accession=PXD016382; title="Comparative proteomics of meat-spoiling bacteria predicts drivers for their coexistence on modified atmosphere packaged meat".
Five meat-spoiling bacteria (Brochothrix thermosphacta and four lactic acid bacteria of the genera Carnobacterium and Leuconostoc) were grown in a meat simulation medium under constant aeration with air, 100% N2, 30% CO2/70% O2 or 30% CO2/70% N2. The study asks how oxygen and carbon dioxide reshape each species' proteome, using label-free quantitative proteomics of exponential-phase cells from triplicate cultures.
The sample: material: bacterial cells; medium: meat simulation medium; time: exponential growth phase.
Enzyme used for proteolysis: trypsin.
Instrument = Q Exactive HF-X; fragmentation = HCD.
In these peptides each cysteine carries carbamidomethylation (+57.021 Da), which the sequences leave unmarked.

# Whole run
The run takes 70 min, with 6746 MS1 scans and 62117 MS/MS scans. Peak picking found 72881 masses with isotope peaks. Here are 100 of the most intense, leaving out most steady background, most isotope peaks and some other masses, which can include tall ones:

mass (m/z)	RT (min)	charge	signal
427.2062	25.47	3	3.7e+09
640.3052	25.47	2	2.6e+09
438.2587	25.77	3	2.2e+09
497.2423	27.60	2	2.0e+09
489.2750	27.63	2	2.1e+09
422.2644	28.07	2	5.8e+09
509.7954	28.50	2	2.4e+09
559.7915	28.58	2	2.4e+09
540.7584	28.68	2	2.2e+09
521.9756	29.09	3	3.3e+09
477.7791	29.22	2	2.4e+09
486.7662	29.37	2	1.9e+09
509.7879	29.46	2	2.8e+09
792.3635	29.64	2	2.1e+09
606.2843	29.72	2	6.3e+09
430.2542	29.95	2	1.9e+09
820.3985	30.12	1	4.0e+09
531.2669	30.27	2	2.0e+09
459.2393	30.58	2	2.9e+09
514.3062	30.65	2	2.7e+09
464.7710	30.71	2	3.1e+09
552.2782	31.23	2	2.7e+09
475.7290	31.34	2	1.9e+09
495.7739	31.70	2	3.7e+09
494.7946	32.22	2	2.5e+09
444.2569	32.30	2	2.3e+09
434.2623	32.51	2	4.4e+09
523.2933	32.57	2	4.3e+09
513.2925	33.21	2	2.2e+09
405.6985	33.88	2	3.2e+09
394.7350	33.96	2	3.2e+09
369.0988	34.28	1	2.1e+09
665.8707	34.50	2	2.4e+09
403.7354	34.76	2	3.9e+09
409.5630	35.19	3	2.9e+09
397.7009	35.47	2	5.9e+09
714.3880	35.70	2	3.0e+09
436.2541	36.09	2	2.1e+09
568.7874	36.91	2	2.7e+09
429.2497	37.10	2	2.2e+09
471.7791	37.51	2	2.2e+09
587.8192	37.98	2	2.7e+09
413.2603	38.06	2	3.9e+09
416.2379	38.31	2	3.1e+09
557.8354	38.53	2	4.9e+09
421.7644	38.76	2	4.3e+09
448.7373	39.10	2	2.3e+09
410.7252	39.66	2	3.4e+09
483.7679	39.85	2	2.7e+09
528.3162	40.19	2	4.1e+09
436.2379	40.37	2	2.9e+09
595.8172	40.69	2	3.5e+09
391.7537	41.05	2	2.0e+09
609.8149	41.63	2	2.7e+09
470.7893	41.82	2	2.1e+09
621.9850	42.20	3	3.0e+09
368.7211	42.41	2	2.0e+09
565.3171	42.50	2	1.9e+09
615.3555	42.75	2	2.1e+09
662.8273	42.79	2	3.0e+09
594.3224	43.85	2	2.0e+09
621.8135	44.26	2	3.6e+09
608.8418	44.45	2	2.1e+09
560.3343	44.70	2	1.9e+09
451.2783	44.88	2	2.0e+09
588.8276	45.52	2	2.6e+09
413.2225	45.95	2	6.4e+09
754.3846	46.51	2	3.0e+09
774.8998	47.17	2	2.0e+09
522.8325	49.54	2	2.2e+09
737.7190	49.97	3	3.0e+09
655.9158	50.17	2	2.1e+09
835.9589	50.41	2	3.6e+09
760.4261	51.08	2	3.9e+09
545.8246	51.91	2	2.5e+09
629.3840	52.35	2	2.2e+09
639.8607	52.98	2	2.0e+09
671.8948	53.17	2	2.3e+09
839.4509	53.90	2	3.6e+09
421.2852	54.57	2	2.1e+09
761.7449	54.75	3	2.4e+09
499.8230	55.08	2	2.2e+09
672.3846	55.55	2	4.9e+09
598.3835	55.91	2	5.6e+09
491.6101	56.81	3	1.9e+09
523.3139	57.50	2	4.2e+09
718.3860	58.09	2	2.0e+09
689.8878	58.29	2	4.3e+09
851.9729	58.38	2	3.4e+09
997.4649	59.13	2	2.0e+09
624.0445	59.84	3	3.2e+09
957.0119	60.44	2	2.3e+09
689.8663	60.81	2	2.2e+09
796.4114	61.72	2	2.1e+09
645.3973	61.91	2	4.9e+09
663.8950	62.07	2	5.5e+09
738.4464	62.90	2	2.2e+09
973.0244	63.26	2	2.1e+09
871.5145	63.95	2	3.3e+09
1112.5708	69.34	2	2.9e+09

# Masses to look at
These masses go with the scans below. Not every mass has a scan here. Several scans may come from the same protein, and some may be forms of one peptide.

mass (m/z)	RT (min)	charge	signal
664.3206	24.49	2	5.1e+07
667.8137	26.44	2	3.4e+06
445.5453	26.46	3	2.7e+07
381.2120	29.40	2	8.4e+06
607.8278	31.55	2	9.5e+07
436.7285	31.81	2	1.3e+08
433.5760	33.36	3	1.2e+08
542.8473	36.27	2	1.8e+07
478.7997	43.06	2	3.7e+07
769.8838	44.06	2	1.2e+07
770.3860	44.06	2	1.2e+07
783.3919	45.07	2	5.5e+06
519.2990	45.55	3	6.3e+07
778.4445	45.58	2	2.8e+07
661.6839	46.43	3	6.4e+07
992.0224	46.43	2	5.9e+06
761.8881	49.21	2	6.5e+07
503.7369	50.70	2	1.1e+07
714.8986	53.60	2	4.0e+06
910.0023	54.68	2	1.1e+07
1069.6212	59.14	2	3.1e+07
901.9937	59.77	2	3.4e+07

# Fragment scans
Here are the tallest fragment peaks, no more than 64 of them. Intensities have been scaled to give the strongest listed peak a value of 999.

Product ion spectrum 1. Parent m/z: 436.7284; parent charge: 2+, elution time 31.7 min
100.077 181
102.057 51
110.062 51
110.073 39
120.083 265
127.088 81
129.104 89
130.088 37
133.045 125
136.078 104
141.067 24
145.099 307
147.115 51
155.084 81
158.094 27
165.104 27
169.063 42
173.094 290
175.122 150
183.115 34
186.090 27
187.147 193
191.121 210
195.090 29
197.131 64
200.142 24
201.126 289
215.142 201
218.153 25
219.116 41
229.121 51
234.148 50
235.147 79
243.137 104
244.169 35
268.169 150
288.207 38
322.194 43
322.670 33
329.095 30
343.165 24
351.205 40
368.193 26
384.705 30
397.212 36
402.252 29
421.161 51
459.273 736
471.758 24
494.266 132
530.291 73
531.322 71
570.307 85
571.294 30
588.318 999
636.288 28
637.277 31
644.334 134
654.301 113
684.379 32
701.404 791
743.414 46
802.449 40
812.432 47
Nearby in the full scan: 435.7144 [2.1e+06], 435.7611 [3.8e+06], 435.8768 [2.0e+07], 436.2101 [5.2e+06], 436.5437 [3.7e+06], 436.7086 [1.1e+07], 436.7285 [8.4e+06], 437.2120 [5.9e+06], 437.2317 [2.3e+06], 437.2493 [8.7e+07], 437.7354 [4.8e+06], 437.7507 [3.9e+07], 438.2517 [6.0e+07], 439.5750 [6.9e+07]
Peak labels: [(175.122, "y_1 +R"), (322.194, "y_2 +F"), (530.291, "y_4 +AH"), (644.334, "y_5 +N"), (322.670, "y_5²⁺"), (229.121, "b_2 +DL"), (343.165, "b_3 +N"), (158.094, "y_1-NH3"), (201.126, "a_2"), (110.073, "H immonium"), (120.083, "F immonium")]
Candidate sequences:
1. DLNAHFR: fair, 80%
2. another sequence or form: speculative, 20%

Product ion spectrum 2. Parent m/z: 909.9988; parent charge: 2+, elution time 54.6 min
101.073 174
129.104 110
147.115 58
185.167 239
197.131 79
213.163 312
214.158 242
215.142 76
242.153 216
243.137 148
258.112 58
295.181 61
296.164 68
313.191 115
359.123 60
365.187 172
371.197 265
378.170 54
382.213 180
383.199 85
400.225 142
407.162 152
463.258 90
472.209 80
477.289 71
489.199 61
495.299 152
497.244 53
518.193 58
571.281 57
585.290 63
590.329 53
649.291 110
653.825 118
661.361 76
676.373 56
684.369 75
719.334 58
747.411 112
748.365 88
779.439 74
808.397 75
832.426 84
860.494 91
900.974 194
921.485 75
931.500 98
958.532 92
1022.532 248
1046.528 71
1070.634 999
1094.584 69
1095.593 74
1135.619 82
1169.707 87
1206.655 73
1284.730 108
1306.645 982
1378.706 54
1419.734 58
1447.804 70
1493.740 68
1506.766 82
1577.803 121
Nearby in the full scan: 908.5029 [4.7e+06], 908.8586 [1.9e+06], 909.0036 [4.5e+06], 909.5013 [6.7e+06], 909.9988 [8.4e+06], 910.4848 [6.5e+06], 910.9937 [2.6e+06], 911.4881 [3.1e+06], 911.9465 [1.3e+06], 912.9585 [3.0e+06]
Peak labels: [(147.115, "y_1 +K"), (661.361, "y_6"), (808.397, "y_7 +M[+15.9949]"), (921.485, "y_8 +L"), (1022.532, "y_9 +T"), (1135.619, "y_10 +I"), (1206.655, "y_11 +A"), (1378.706, "y_13 +GD"), (1493.740, "y_14 +D"), (213.163, "b_2 +LV"), (684.369, "b_7"), (129.104, "y_1-H2O"), (958.532, "y_9-CH4SO"), (779.439, "b_8-H2O"), (185.167, "a_2")]
Candidate sequences:
1. LVIDGDAITLM[+15.9949]ASENLK: good, 90%
Probably co-isolated: LEQYDVPIIANVAGSTK [z=2] - b_2 243.137, b_3 371.197, y_5 463.258, b_5 649.291, y_7 676.373, y_8 747.411, b_6 748.365, y_9 860.494, y_11 1070.634, y_12 1169.707, y_13 1284.730, y_14 1447.804

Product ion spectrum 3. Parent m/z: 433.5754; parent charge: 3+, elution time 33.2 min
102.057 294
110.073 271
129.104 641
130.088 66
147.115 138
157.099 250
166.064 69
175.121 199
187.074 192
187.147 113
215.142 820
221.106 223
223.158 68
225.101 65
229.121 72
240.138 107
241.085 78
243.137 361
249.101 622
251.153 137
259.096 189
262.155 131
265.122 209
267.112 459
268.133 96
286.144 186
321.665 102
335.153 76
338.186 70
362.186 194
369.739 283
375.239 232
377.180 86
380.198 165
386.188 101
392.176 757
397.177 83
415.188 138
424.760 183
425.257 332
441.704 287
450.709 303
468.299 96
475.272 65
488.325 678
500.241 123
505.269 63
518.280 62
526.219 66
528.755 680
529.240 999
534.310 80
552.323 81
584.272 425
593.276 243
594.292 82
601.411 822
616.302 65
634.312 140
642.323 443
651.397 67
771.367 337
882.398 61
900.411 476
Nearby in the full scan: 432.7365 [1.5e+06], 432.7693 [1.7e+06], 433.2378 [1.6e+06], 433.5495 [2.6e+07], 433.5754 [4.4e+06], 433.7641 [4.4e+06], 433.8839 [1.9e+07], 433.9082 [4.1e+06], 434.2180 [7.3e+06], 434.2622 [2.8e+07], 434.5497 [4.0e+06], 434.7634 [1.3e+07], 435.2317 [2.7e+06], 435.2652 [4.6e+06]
Peak labels: [(147.115, "y_1 +K"), (505.269, "y_4 +EQT"), (634.312, "y_5 +E"), (338.186, "b_3 +LSH"), (552.323, "b_5 +LT"), (129.104, "y_1-H2O"), (130.088, "y_1-NH3"), (616.302, "y_5-H2O"), (534.310, "b_5-H2O"), (102.057, "E immonium"), (110.073, "H immonium")]
Candidate sequences:
1. LSHLTIEEQTK: good, 90%
Probably co-isolated: IEGVEELHGCR [z=3] - y_1 175.121, b_2 243.137, y_2 335.153, y_3 392.176, y_4 529.240, y_5 642.323, y_6 771.367, y_7 900.411

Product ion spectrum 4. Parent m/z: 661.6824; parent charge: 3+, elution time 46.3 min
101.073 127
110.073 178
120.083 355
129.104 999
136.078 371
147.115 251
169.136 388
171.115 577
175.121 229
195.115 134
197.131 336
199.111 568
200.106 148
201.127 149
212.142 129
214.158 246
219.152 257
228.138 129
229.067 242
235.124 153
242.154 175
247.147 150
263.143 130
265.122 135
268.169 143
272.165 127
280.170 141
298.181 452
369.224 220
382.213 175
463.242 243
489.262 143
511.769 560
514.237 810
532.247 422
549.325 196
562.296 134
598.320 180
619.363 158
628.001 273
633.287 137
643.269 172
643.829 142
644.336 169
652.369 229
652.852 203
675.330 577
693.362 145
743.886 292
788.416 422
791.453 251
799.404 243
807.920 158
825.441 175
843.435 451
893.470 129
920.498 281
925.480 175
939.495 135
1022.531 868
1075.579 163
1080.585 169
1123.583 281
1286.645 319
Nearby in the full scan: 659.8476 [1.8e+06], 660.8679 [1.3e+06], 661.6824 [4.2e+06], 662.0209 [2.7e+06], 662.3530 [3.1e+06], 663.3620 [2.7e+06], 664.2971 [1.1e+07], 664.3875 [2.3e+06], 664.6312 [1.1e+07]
Peak labels: [(175.121, "y_1 +R"), (489.262, "y_3 +WQ"), (675.330, "y_5 +GE"), (788.416, "y_6 +L"), (925.480, "y_7 +H"), (463.242, "y_7²⁺"), (1022.531, "y_8 +P"), (511.769, "y_8²⁺"), (1123.583, "y_9 +T"), (562.296, "y_9²⁺"), (1286.645, "y_10 +Y"), (643.829, "y_10²⁺"), (693.362, "y_11²⁺ +V"), (743.886, "y_12²⁺ +T"), (807.920, "y_13²⁺ +Q"), (843.435, "y_14²⁺ +A"), (628.001, "y_16³⁺ +PV"), (199.111, "b_2 +TP"), (298.181, "b_3 +V"), (799.404, "y_13-NH3²⁺"), (280.170, "b_3-H2O"), (171.115, "a_2"), (169.136, "internal PV-CO"), (197.131, "internal PV"), (200.106, "internal AQ"), (201.127, "internal TV"), (235.124, "internal PH"), (263.143, "internal VY"), (265.122, "internal YT"), (268.169, "internal PVA"), (101.073, "Q immonium"), (110.073, "H immonium"), (136.078, "Y immonium"), (644.336, "y_10²⁺ M+1")]
Candidate sequences:
1. TPVAQTVYTPHLGEWQR: firm, 99%

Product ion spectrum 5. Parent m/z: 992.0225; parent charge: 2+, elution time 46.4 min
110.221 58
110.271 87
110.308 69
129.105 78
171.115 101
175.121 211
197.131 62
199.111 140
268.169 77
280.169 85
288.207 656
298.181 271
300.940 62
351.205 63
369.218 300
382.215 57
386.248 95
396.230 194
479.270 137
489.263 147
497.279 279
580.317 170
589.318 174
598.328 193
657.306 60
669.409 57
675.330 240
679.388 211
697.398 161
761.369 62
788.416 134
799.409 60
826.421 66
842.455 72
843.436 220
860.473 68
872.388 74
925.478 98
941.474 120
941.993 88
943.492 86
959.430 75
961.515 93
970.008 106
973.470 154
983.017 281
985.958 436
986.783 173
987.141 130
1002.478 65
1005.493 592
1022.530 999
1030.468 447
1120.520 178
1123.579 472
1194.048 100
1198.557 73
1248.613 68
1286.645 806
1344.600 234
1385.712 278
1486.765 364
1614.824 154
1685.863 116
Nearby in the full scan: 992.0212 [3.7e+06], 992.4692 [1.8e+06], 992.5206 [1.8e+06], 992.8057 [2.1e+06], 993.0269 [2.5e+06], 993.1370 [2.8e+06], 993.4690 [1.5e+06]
Same neutral mass as scan 4, in a different charge state and at about the same time. The peaks in common include scan 4's y_3, y_5, y_6, y_7, y_8, y_9, y_10 and y_14²⁺.
Peak labels: [(175.121, "y_1 +R"), (489.263, "y_3 +WQ"), (675.330, "y_5 +GE"), (788.416, "y_6 +L"), (925.478, "y_7 +H"), (1022.530, "y_8 +P"), (1123.579, "y_9 +T"), (1286.645, "y_10 +Y"), (1385.712, "y_11 +V"), (1486.765, "y_12 +T"), (1614.824, "y_13 +Q"), (1685.863, "y_14 +A"), (843.436, "y_14²⁺"), (199.111, "b_2 +TP"), (298.181, "b_3 +V"), (369.218, "b_4 +A"), (497.279, "b_5 +Q"), (598.328, "b_6 +T"), (697.398, "b_7 +V"), (961.515, "b_9 +YT"), (799.409, "y_13-NH3²⁺"), (280.169, "b_3-H2O"), (351.205, "b_4-H2O"), (479.270, "b_5-H2O"), (580.317, "b_6-H2O"), (679.388, "b_7-H2O"), (842.455, "b_8-H2O"), (171.115, "a_2"), (983.017, "parent-H2O²⁺"), (197.131, "internal PV"), (268.169, "internal PVA"), (396.230, "internal PVAQ")]
Candidate sequences:
1. TPVAQTVYTPHLGEWQR: firm, 99%
Probably co-isolated: RNEEQSQSAPASNQAEKDPFGDWDIR [z=3] - y_2 288.207, y_4 589.318, b_5 657.306, y_6 761.369, b_8 959.430, y_8 1005.493, b_9 1030.468, y_9 1120.520, b_11 1198.557, y_10 1248.613

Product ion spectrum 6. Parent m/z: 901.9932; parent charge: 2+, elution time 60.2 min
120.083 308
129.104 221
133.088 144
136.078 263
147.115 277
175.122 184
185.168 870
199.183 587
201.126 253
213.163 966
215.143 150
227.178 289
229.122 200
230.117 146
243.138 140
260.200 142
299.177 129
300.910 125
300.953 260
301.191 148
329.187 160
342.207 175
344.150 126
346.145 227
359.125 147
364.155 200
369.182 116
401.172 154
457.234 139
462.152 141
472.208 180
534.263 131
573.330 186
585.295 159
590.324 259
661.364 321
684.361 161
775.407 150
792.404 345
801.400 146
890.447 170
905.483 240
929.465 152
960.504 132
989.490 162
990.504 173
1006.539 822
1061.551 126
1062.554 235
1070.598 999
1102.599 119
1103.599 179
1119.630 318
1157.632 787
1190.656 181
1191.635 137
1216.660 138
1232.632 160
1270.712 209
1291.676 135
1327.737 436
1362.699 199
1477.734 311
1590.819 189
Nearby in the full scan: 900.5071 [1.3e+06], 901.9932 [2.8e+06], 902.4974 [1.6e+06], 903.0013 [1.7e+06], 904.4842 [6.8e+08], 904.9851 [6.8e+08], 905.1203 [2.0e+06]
Against scan 2, the neutral mass is about 16.01 Da lighter. The peaks in common include that scan's b_2, b_7, y_1 and y_6. Shifted by that mass: that scan's y_7 to 792.404, y_8 to 905.483, y_9 to 1006.539, y_10 to 1119.630, y_11 to 1190.656.
Peak labels: [(147.115, "y_1 +K"), (260.200, "y_2 +L"), (590.324, "y_5 +SEN"), (661.364, "y_6 +A"), (792.404, "y_7 +M"), (905.483, "y_8 +L"), (1006.539, "y_9 +T"), (1119.630, "y_10 +I"), (1190.656, "y_11 +A"), (1362.699, "y_13 +GD"), (1477.734, "y_14 +D"), (1590.819, "y_15 +I"), (213.163, "b_2 +LV"), (684.361, "b_7"), (129.104, "y_1-H2O"), (989.490, "y_9-NH3"), (1102.599, "y_10-NH3"), (185.168, "a_2"), (359.125, "internal DGDA"), (401.172, "internal IDGD")]
Candidate sequences:
1. LVIDGDAITLMASENLK: firm, 99%

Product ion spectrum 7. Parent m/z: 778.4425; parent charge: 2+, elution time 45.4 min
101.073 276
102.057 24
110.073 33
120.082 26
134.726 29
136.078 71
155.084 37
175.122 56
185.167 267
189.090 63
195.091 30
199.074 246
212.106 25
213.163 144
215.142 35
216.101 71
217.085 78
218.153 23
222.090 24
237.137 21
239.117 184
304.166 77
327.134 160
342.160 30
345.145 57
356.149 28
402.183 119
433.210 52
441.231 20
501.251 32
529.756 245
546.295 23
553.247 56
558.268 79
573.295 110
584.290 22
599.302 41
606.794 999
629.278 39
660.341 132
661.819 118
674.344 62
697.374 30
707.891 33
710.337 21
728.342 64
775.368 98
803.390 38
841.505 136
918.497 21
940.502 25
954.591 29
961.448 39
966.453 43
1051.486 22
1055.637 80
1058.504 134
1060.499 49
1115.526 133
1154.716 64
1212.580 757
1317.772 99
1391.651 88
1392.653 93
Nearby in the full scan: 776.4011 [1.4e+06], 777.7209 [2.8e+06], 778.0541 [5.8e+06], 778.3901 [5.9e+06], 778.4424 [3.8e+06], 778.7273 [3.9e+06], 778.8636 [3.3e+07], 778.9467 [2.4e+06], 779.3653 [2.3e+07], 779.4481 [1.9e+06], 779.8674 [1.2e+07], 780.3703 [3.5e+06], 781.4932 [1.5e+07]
Peak labels: [(175.122, "y_1 +R"), (841.505, "y_7"), (954.591, "y_8 +L"), (1055.637, "y_9 +T"), (1154.716, "y_10 +V"), (1317.772, "y_11 +Y"), (239.117, "b_2 +TH"), (402.183, "b_3 +Y"), (501.251, "b_4 +V"), (584.290, "b_5-H2O"), (697.374, "b_6-H2O"), (441.231, "b_8-H2O²⁺"), (101.073, "Q immonium"), (110.073, "H immonium"), (136.078, "Y immonium")]
Candidate sequences:
1. THYVTLPSQIIQR: good, 90%
Probably co-isolated: DTQPGPWDNIEER [z=2] - b_2 217.085, y_2 304.166, b_3 345.145, y_3 433.210, y_4 546.295, y_5 660.341, y_6 775.368, y_7 961.448, y_8 1058.504, y_9 1115.526, y_10 1212.580

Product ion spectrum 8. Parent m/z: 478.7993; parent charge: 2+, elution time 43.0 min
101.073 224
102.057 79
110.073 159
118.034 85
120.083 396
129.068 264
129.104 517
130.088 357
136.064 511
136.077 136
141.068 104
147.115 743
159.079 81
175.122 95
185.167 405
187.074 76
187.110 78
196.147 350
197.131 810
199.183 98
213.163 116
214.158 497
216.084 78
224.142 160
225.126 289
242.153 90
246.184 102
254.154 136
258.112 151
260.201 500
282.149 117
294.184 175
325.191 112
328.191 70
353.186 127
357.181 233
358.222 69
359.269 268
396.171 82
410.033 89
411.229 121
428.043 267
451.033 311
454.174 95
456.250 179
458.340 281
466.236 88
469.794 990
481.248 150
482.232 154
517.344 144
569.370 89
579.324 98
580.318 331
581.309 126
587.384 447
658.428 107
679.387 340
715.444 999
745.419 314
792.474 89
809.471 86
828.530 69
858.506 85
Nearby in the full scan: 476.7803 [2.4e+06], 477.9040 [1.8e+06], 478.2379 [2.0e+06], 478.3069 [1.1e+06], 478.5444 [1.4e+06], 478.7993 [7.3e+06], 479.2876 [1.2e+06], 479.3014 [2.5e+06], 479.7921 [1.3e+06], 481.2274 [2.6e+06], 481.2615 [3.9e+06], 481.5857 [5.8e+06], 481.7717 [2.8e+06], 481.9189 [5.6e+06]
Peak labels: [(147.115, "y_1 +K"), (260.201, "y_2 +L"), (359.269, "y_3 +V"), (458.340, "y_4 +V"), (587.384, "y_5 +E"), (658.428, "y_6 +A"), (715.444, "y_7 +G"), (358.222, "y_7²⁺"), (828.530, "y_8 +L"), (242.153, "b_2 +QL"), (129.104, "y_1-H2O"), (130.088, "y_1-NH3"), (569.370, "y_5-H2O"), (224.142, "b_2-H2O"), (225.126, "b_2-NH3"), (282.149, "b_3-NH3"), (353.186, "b_4-NH3"), (481.248, "b_5-H2O"), (482.232, "b_5-NH3"), (580.318, "b_6-H2O"), (679.387, "b_7-H2O"), (792.474, "b_8-H2O"), (101.073, "a_1"), (214.158, "a_2"), (469.794, "parent-H2O²⁺"), (129.068, "internal GA"), (185.167, "internal VL-CO"), (213.163, "internal VL"), (258.112, "internal GAE"), (328.191, "internal EVV"), (357.181, "internal GAEV"), (102.057, "E immonium")]
Candidate sequences:
1. QLGAEVVLK: firm, 99%

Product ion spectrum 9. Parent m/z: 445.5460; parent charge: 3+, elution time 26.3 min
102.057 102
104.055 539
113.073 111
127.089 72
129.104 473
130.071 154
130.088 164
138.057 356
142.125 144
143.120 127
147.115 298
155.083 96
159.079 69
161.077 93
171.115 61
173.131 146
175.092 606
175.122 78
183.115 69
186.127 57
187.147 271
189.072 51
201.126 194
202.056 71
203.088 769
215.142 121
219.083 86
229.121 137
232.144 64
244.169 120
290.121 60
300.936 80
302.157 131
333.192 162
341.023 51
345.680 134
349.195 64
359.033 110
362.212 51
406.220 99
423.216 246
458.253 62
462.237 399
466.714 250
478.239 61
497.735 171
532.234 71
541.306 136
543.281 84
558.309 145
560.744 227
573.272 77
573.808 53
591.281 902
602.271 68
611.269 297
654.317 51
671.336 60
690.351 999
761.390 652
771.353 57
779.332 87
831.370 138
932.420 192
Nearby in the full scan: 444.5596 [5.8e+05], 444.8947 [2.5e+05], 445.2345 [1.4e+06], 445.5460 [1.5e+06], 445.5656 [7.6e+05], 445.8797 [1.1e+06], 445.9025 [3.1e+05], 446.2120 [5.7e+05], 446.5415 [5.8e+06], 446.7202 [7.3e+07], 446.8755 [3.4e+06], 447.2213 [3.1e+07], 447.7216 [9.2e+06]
Peak labels: [(147.115, "y_1 +K"), (406.220, "y_3 +CV"), (543.281, "y_4 +H"), (671.336, "y_5 +Q"), (831.370, "y_6 +C"), (932.420, "y_7 +T"), (466.714, "y_7²⁺"), (532.234, "y_8²⁺ +M"), (560.744, "y_9²⁺ +G"), (611.269, "y_10²⁺ +T"), (215.142, "b_2 +IT"), (129.104, "y_1-H2O"), (130.088, "y_1-NH3"), (654.317, "y_5-NH3"), (602.271, "y_10-H2O²⁺"), (187.147, "a_2"), (244.169, "a_3"), (290.121, "internal TGM"), (104.055, "M immonium")]
Candidate sequences:
1. ITGMTCQHCVK: firm, 99%

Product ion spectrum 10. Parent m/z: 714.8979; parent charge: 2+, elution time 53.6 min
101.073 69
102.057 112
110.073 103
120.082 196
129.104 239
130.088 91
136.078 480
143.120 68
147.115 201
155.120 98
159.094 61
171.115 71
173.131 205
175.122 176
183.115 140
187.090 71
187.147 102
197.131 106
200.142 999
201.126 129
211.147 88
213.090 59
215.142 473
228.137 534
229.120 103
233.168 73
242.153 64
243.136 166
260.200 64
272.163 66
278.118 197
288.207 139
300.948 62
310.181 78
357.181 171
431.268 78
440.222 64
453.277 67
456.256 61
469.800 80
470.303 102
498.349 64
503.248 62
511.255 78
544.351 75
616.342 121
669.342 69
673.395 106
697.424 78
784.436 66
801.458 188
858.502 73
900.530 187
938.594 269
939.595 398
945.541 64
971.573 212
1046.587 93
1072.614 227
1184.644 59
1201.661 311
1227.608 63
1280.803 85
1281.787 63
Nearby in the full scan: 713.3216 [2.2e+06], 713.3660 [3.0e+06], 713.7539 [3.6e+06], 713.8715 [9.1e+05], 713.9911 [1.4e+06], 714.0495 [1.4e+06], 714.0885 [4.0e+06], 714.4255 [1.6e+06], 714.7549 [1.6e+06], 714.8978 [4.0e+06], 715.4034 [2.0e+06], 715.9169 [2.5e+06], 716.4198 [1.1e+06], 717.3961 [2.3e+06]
Peak labels: [(147.115, "y_1 +K"), (260.200, "y_2 +L"), (431.268, "y_4 +NG"), (544.351, "y_5 +L"), (673.395, "y_6 +E"), (801.458, "y_7 +Q"), (900.530, "y_8 +V"), (971.573, "y_9 +A"), (1072.614, "y_10 +T"), (1201.661, "y_11 +E"), (228.137, "b_2 +NI"), (357.181, "b_3 +E"), (129.104, "y_1-H2O"), (130.088, "y_1-NH3"), (784.436, "y_7-NH3"), (440.222, "b_4-H2O"), (511.255, "b_5-H2O"), (200.142, "a_2"), (272.163, "internal TAV"), (101.073, "Q immonium"), (102.057, "E immonium")]
Candidate sequences:
1. NIETAVQELNGLK: firm, 99%

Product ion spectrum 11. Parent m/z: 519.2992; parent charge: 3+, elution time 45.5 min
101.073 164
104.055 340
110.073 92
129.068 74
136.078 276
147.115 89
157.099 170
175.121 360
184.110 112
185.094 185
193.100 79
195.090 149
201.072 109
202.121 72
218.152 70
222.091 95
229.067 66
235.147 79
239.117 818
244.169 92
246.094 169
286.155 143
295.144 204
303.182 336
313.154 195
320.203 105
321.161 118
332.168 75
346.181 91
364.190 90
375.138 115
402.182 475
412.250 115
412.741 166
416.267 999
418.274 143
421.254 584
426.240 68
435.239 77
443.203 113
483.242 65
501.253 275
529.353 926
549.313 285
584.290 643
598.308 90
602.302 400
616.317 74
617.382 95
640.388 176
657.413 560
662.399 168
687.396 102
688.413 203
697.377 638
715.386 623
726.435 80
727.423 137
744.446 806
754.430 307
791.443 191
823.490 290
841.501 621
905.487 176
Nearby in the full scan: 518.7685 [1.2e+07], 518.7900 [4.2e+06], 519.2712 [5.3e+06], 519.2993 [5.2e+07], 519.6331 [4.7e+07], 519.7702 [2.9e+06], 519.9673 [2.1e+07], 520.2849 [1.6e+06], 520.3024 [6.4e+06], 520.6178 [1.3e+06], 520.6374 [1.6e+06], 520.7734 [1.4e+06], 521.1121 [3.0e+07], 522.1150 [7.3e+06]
Same neutral mass as scan 7, at another charge and at about the same time. Shared peaks include that scan's b_2, b_3, b_4, y_1 and y_7.
Peak labels: [(175.121, "y_1 +R"), (303.182, "y_2 +Q"), (416.267, "y_3 +I"), (529.353, "y_4 +I"), (657.413, "y_5 +Q"), (744.446, "y_6 +S"), (841.501, "y_7 +P"), (421.254, "y_7²⁺"), (239.117, "b_2 +TH"), (402.182, "b_3 +Y"), (501.253, "b_4 +V"), (602.302, "b_5 +T"), (715.386, "b_6 +L"), (286.155, "y_2-NH3"), (640.388, "y_5-NH3"), (726.435, "y_6-H2O"), (727.423, "y_6-NH3"), (823.490, "y_7-H2O"), (412.250, "y_7-H2O²⁺"), (412.741, "y_7-NH3²⁺"), (483.242, "b_4-H2O"), (584.290, "b_5-H2O"), (697.377, "b_6-H2O"), (687.396, "a_6"), (157.099, "internal PS-CO"), (185.094, "internal PS"), (295.144, "internal PSQ-H2O"), (313.154, "internal PSQ"), (346.181, "internal YVT-H2O"), (364.190, "internal YVT"), (426.240, "internal LPSQ"), (101.073, "Q immonium"), (110.073, "H immonium"), (136.078, "Y immonium")]
Candidate sequences:
1. THYVTLPSQIIQR: firm, 99%
Probably co-isolated: MNEIMSLAK [z=2] - y_1 147.115, y_2 218.152, b_2 246.094, b_3 375.138, y_4 418.274, y_5 549.313, y_6 662.399, y_7 791.443, y_8 905.487

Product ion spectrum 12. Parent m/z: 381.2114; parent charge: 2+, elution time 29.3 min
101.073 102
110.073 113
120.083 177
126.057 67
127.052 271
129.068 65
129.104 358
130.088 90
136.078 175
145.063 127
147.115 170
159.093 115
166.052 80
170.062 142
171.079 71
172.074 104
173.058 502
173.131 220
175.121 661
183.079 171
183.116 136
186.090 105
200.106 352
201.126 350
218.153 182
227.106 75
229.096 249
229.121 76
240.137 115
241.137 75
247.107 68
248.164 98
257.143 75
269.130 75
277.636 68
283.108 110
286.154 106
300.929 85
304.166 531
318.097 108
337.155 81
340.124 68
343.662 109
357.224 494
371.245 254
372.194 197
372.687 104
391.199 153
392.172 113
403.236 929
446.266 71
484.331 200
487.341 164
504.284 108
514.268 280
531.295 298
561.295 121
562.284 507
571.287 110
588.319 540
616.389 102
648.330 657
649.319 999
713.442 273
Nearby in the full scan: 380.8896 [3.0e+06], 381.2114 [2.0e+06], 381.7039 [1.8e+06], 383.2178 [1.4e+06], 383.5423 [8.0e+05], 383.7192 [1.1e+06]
Peak labels: [(147.115, "y_1 +K"), (218.153, "y_2 +A"), (446.266, "y_4 +DL"), (561.295, "y_5 +D"), (648.330, "y_6 +S"), (201.126, "b_2 +IS"), (129.104, "y_1-H2O"), (130.088, "y_1-NH3"), (183.116, "b_2-H2O"), (173.131, "a_2")]
Candidate sequences:
1. ISDDLAK: firm, 99%

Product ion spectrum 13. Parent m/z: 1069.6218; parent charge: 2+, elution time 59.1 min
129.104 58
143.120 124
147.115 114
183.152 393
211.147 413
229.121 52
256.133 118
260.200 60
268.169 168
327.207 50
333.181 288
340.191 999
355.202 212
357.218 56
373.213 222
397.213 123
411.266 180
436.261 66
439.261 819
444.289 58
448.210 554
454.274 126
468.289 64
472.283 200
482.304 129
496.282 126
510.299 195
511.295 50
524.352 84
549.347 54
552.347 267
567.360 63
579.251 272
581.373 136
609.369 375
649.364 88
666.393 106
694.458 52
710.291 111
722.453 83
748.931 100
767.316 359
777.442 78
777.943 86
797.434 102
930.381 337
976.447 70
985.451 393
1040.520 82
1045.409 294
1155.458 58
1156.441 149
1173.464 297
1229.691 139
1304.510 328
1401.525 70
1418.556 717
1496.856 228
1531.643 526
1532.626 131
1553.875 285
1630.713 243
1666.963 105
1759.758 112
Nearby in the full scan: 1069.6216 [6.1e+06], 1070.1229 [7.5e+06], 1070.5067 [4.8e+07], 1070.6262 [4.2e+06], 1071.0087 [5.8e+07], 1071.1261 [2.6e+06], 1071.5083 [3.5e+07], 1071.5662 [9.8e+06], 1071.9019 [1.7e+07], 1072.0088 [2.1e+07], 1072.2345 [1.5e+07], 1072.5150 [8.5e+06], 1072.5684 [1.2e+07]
Peak labels: [(147.115, "y_1 +K"), (260.200, "y_2 +L"), (1229.691, "y_11"), (1496.856, "y_14 +PGL"), (748.931, "y_14²⁺"), (1553.875, "y_15 +G"), (777.442, "y_15²⁺"), (1666.963, "y_16 +I"), (373.213, "b_4"), (472.283, "b_5 +V"), (129.104, "y_1-H2O"), (256.133, "b_3-H2O"), (355.202, "b_4-H2O"), (454.274, "b_5-H2O"), (567.360, "b_6-H2O"), (444.289, "a_5"), (777.943, "y_15²⁺ M+1")]
Candidate sequences:
1. ATTVVIGPGLGLDDQSQLILK: good, 90%
Probably co-isolated: GIPLEVINMQDYGMMNGEK [z=2] - b_3 268.169, y_3 333.181, b_5 510.299, b_6 609.369, b_7 722.453

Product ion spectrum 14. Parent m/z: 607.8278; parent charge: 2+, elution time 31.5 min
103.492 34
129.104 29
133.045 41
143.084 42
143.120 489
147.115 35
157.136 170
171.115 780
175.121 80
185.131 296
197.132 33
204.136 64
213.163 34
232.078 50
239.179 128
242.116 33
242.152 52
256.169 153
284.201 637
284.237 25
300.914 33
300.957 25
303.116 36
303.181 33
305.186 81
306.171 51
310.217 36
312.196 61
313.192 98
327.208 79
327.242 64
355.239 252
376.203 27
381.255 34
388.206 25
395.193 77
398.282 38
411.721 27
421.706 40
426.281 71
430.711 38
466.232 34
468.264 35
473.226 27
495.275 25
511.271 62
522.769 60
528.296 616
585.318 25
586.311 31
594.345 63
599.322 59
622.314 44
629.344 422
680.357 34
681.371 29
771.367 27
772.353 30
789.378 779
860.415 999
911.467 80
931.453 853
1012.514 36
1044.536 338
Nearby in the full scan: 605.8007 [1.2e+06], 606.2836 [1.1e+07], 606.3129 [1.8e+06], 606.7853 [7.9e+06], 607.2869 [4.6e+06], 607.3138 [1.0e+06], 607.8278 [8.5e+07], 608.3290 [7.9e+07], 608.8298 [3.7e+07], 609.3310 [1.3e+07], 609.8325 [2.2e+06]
Peak labels: [(175.121, "y_1 +R"), (303.181, "y_2 +Q"), (528.296, "y_4 +PQ"), (629.344, "y_5 +T"), (789.378, "y_6 +C"), (395.193, "y_6²⁺"), (860.415, "y_7 +A"), (430.711, "y_7²⁺"), (931.453, "y_8 +A"), (466.232, "y_8²⁺"), (1044.536, "y_9 +L"), (522.769, "y_9²⁺"), (171.115, "b_2 +AV"), (284.201, "b_3 +L"), (355.239, "b_4 +A"), (426.281, "b_5 +A"), (586.311, "b_6 +C"), (511.271, "y_4-NH3"), (306.171, "y_5-H2O²⁺"), (771.367, "y_6-H2O"), (772.353, "y_6-NH3"), (421.706, "y_7-H2O²⁺"), (143.120, "a_2"), (327.242, "a_4"), (398.282, "a_5"), (143.084, "internal AA"), (157.136, "internal LA-CO"), (185.131, "internal LA"), (213.163, "internal VL"), (232.078, "internal AC"), (256.169, "internal LAA"), (303.116, "internal AAC"), (133.045, "C(cam) immonium")]
Candidate sequences:
1. AVLAACTPQQR: firm, 99%

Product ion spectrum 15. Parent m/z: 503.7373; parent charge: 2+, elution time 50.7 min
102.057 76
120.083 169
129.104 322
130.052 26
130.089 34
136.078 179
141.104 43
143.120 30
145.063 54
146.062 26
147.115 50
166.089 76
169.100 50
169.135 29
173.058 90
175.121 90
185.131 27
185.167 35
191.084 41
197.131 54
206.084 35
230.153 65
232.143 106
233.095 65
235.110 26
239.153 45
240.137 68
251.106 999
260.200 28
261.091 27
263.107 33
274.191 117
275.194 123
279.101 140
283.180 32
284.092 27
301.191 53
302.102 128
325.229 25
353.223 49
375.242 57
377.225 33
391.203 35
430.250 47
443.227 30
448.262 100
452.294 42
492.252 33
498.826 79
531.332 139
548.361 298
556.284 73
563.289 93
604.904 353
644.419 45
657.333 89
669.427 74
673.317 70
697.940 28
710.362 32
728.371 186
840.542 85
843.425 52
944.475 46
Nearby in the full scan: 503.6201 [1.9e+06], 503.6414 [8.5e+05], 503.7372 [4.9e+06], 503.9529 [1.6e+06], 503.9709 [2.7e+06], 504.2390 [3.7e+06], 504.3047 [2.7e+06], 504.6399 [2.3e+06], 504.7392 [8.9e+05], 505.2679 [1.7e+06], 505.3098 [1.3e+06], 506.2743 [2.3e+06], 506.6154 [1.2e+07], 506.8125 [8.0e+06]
Peak labels: [(166.089, "y_1 +F"), (556.284, "y_4 +KFD"), (657.333, "y_5 +T"), (728.371, "y_6 +A"), (279.101, "b_2 +DY"), (263.107, "y_2-H2O"), (710.362, "y_6-H2O"), (261.091, "b_2-H2O"), (251.106, "a_2"), (283.180, "internal ATK-H2O"), (301.191, "internal ATK"), (377.225, "internal TKF"), (391.203, "internal KFD"), (448.262, "internal ATKF"), (492.252, "internal TKFD"), (120.083, "F immonium"), (136.078, "Y immonium")]
Candidate sequences:
1. DYATKFDF: firm, 99%

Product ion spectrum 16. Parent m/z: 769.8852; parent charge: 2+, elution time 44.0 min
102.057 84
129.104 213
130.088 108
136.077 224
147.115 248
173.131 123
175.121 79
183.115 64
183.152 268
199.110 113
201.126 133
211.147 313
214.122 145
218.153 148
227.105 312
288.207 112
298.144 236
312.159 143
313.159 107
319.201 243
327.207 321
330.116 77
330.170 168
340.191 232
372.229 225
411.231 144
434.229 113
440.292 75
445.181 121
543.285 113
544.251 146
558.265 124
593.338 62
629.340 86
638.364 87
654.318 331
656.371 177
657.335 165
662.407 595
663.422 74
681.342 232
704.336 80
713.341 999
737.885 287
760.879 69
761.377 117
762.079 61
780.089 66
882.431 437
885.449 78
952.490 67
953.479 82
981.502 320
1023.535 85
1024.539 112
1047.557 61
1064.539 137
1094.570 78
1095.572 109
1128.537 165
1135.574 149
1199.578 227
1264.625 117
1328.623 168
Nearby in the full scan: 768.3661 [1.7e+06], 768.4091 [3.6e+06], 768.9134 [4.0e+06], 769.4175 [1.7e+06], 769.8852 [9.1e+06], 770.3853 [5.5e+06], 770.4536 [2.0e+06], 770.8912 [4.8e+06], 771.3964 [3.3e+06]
Peak labels: [(147.115, "y_1 +K"), (218.153, "y_2 +A"), (319.201, "y_3 +T"), (434.229, "y_4 +D"), (654.318, "y_6 +GY"), (882.431, "y_8 +ID"), (981.502, "y_9 +V"), (1128.537, "y_10 +M[+15.9949]"), (1199.578, "y_11 +A"), (1328.623, "y_12 +E"), (713.341, "y_13²⁺ +P"), (211.147, "b_2 +LP"), (340.191, "b_3 +E"), (411.231, "b_4 +A"), (558.265, "b_5 +M[+15.9949]"), (657.335, "b_6 +V"), (885.449, "b_8 +ID"), (129.104, "y_1-H2O"), (130.088, "y_1-NH3"), (201.126, "y_2-NH3"), (1064.539, "y_10-CH4SO"), (1135.574, "y_11-CH4SO"), (1264.625, "y_12-CH4SO"), (681.342, "y_13-CH4SO²⁺"), (704.336, "y_13-H2O²⁺"), (593.338, "b_6-CH4SO"), (183.152, "a_2"), (629.340, "a_6"), (737.885, "parent-CH4SO²⁺"), (760.879, "parent-H2O²⁺"), (761.377, "parent-NH3²⁺"), (199.110, "internal PE-CO"), (227.105, "internal PE"), (298.144, "internal PEA"), (445.181, "internal PEAM[+15.9949]"), (544.251, "internal PEAM[+15.9949]V"), (102.057, "E immonium"), (136.077, "Y immonium")]
Candidate sequences:
1. LPEAM[+15.9949]VIDGYDTAK: firm, 99%

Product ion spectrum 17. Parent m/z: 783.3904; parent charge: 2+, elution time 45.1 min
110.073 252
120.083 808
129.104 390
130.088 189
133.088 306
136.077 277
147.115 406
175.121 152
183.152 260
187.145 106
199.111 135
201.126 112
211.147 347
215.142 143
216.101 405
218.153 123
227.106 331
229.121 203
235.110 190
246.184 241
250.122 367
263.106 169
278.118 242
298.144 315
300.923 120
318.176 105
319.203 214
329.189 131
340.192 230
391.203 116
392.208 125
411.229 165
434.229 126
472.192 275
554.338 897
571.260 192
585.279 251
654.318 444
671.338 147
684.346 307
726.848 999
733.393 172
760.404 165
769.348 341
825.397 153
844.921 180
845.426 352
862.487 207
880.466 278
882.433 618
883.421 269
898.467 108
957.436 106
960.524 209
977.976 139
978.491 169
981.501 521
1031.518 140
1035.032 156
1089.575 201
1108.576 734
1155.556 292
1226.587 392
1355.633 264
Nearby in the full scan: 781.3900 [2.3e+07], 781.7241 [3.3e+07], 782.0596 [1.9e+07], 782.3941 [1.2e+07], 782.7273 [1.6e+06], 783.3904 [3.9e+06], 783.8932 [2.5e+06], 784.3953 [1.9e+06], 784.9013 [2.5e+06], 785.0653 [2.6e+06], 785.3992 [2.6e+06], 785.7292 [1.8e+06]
Peak labels: nothing assigned
Candidate sequences: none found

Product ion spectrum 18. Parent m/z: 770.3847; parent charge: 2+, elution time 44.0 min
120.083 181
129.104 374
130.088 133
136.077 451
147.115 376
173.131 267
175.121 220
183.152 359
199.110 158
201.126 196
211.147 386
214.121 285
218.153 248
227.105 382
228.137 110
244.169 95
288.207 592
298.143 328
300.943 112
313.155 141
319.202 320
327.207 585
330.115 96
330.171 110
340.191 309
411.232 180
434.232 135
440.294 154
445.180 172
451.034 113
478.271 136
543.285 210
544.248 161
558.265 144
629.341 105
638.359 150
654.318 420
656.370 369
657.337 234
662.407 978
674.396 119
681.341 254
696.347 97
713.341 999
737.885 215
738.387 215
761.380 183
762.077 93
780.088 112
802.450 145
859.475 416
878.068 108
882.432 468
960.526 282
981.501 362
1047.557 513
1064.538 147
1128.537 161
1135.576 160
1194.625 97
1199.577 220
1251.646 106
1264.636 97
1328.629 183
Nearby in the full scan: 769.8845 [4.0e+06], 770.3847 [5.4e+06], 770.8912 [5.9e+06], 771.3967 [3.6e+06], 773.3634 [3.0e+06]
Peak labels: [(147.115, "y_1 +K"), (218.153, "y_2 +A"), (319.202, "y_3 +T"), (434.232, "y_4 +D"), (654.318, "y_6 +GY"), (882.432, "y_8 +ID"), (981.501, "y_9 +V"), (1128.537, "y_10 +M[+15.9949]"), (1199.577, "y_11 +A"), (1328.629, "y_12 +E"), (713.341, "y_13²⁺ +P"), (211.147, "b_2 +LP"), (340.191, "b_3 +E"), (411.232, "b_4 +A"), (558.265, "b_5 +M[+15.9949]"), (657.337, "b_6 +V"), (129.104, "y_1-H2O"), (130.088, "y_1-NH3"), (201.126, "y_2-NH3"), (1064.538, "y_10-CH4SO"), (1135.576, "y_11-CH4SO"), (681.341, "y_13-CH4SO²⁺"), (183.152, "a_2"), (629.341, "a_6"), (737.885, "parent-CH4SO²⁺"), (298.143, "internal PEA"), (445.180, "internal PEAM[+15.9949]"), (544.248, "internal PEAM[+15.9949]V"), (136.077, "Y immonium"), (738.387, "parent-CH4SO²⁺ M+1")]
Candidate sequences:
1. LPEAM[+15.9949]VIDGYDTAK with an M+1 precursor: firm, 99%

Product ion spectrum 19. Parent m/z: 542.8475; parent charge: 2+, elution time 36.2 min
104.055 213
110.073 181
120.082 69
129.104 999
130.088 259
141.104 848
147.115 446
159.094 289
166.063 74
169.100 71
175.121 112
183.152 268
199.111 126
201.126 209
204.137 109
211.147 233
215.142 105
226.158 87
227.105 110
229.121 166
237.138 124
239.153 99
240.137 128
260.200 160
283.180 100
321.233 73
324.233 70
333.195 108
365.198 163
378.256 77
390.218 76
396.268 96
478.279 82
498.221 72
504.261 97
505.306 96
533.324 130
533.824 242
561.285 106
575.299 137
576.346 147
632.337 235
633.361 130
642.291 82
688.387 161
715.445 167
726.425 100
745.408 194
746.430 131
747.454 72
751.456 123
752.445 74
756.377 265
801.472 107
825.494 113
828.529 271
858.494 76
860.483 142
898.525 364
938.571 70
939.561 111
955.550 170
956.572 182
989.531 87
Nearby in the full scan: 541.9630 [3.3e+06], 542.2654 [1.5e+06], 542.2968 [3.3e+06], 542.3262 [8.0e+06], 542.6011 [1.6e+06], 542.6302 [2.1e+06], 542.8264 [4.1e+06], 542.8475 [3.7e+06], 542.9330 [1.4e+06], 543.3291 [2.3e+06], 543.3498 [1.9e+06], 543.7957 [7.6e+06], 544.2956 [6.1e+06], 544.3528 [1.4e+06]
Relative to scan 8, the neutral mass is about 128.10 Da heavier. Recurring here: that scan's y_1, y_2, y_7 and y_8.
Peak labels: [(147.115, "y_1 +K"), (260.200, "y_2 +L"), (715.445, "y_7"), (828.529, "y_8 +L"), (726.425, "b_7"), (825.494, "b_8 +V"), (938.571, "b_9 +L"), (129.104, "y_1-H2O"), (130.088, "y_1-NH3"), (939.561, "y_9-NH3"), (239.153, "b_2-H2O"), (240.137, "b_2-NH3")]
Candidate sequences:
1. KQLGAEVVLK: firm, 99%

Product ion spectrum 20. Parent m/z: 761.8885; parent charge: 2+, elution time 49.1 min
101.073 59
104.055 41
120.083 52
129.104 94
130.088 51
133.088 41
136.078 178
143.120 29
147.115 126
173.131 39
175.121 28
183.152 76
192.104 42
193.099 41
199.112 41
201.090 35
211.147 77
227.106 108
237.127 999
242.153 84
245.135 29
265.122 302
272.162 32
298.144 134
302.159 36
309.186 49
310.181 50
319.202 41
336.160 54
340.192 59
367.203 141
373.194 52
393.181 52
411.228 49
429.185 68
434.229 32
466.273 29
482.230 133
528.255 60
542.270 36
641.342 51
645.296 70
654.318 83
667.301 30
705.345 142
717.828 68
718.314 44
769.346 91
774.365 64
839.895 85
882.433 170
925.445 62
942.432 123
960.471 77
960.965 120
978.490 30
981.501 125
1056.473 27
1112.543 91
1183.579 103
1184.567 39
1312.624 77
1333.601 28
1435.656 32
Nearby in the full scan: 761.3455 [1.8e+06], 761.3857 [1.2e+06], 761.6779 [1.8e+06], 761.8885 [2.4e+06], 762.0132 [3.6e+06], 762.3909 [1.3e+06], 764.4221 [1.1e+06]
Compared with scan 16, the neutral mass is about 15.99 Da lighter. Recurring here: that scan's b_3, b_4, y_1, y_3, y_4, y_6, y_8 and y_9. Shifted by that mass: scan 16's b_5 to 542.270, b_6 to 641.342, y_10 to 1112.543, y_11 to 1183.579, y_12 to 1312.624.
Peak labels: [(147.115, "y_1 +K"), (319.202, "y_3 +TA"), (434.229, "y_4 +D"), (654.318, "y_6 +GY"), (769.346, "y_7 +D"), (882.433, "y_8 +I"), (981.501, "y_9 +V"), (1112.543, "y_10 +M"), (1183.579, "y_11 +A"), (1312.624, "y_12 +E"), (705.345, "y_13²⁺ +P"), (211.147, "b_2 +LP"), (340.192, "b_3 +E"), (411.228, "b_4 +A"), (542.270, "b_5 +M"), (641.342, "b_6 +V"), (129.104, "y_1-H2O"), (130.088, "y_1-NH3"), (183.152, "a_2"), (298.144, "internal PEA"), (302.159, "internal AMV"), (429.185, "internal PEAM"), (528.255, "internal PEAMV"), (104.055, "M immonium"), (136.078, "Y immonium")]
Candidate sequences:
1. LPEAMVIDGYDTAK: firm, 99%

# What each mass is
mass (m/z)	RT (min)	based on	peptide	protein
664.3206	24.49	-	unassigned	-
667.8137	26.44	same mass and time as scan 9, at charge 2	ITGMTCQHCVK	copZ
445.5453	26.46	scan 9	ITGMTCQHCVK	copZ
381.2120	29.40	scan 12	ISDDLAK	nnrD
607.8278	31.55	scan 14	AVLAACTPQQR	nnrD
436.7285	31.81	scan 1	DLNAHFR (uncertain)	nnrD, if the peptide is right
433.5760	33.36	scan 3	LSHLTIEEQTK	nnrD
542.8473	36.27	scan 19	KQLGAEVVLK	nnrD
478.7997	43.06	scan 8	QLGAEVVLK	nnrD
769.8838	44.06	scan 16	LPEAM[+15.9949]VIDGYDTAK	a variant or close relative of nnrD
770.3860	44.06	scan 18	LPEAM[+15.9949]VIDGYDTAK with an M+1 precursor	a variant or close relative of nnrD
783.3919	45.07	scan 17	unassigned	-
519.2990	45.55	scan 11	THYVTLPSQIIQR	nnrD
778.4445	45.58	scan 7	THYVTLPSQIIQR	nnrD
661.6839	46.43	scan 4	TPVAQTVYTPHLGEWQR	nnrD
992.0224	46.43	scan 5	TPVAQTVYTPHLGEWQR	nnrD
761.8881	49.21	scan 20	LPEAMVIDGYDTAK	a variant or close relative of nnrD
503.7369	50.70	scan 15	DYATKFDF	nnrD
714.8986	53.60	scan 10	NIETAVQELNGLK	copZ
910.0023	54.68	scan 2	LVIDGDAITLM[+15.9949]ASENLK	nnrD
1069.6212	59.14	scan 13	ATTVVIGPGLGLDDQSQLILK	nnrD
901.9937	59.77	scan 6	LVIDGDAITLMASENLK	nnrD

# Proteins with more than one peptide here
- Scans 2, 3, 4, 5, 6, 7, 8, 11, 12, 13, 14, 15, 16, 18, 19 and 20: 11 peptides of ADP-dependent (S)-NAD(P)H-hydrate dehydratase (nnrD, A0AAW8RDM8) or of its close relatives. Scan 1 may belong here too.
- Scans 9 and 10: 2 peptides of Copper chaperone CopZ (copZ, A0A2R7ZU22). These scans cover residues 7-30 of its 69 residues.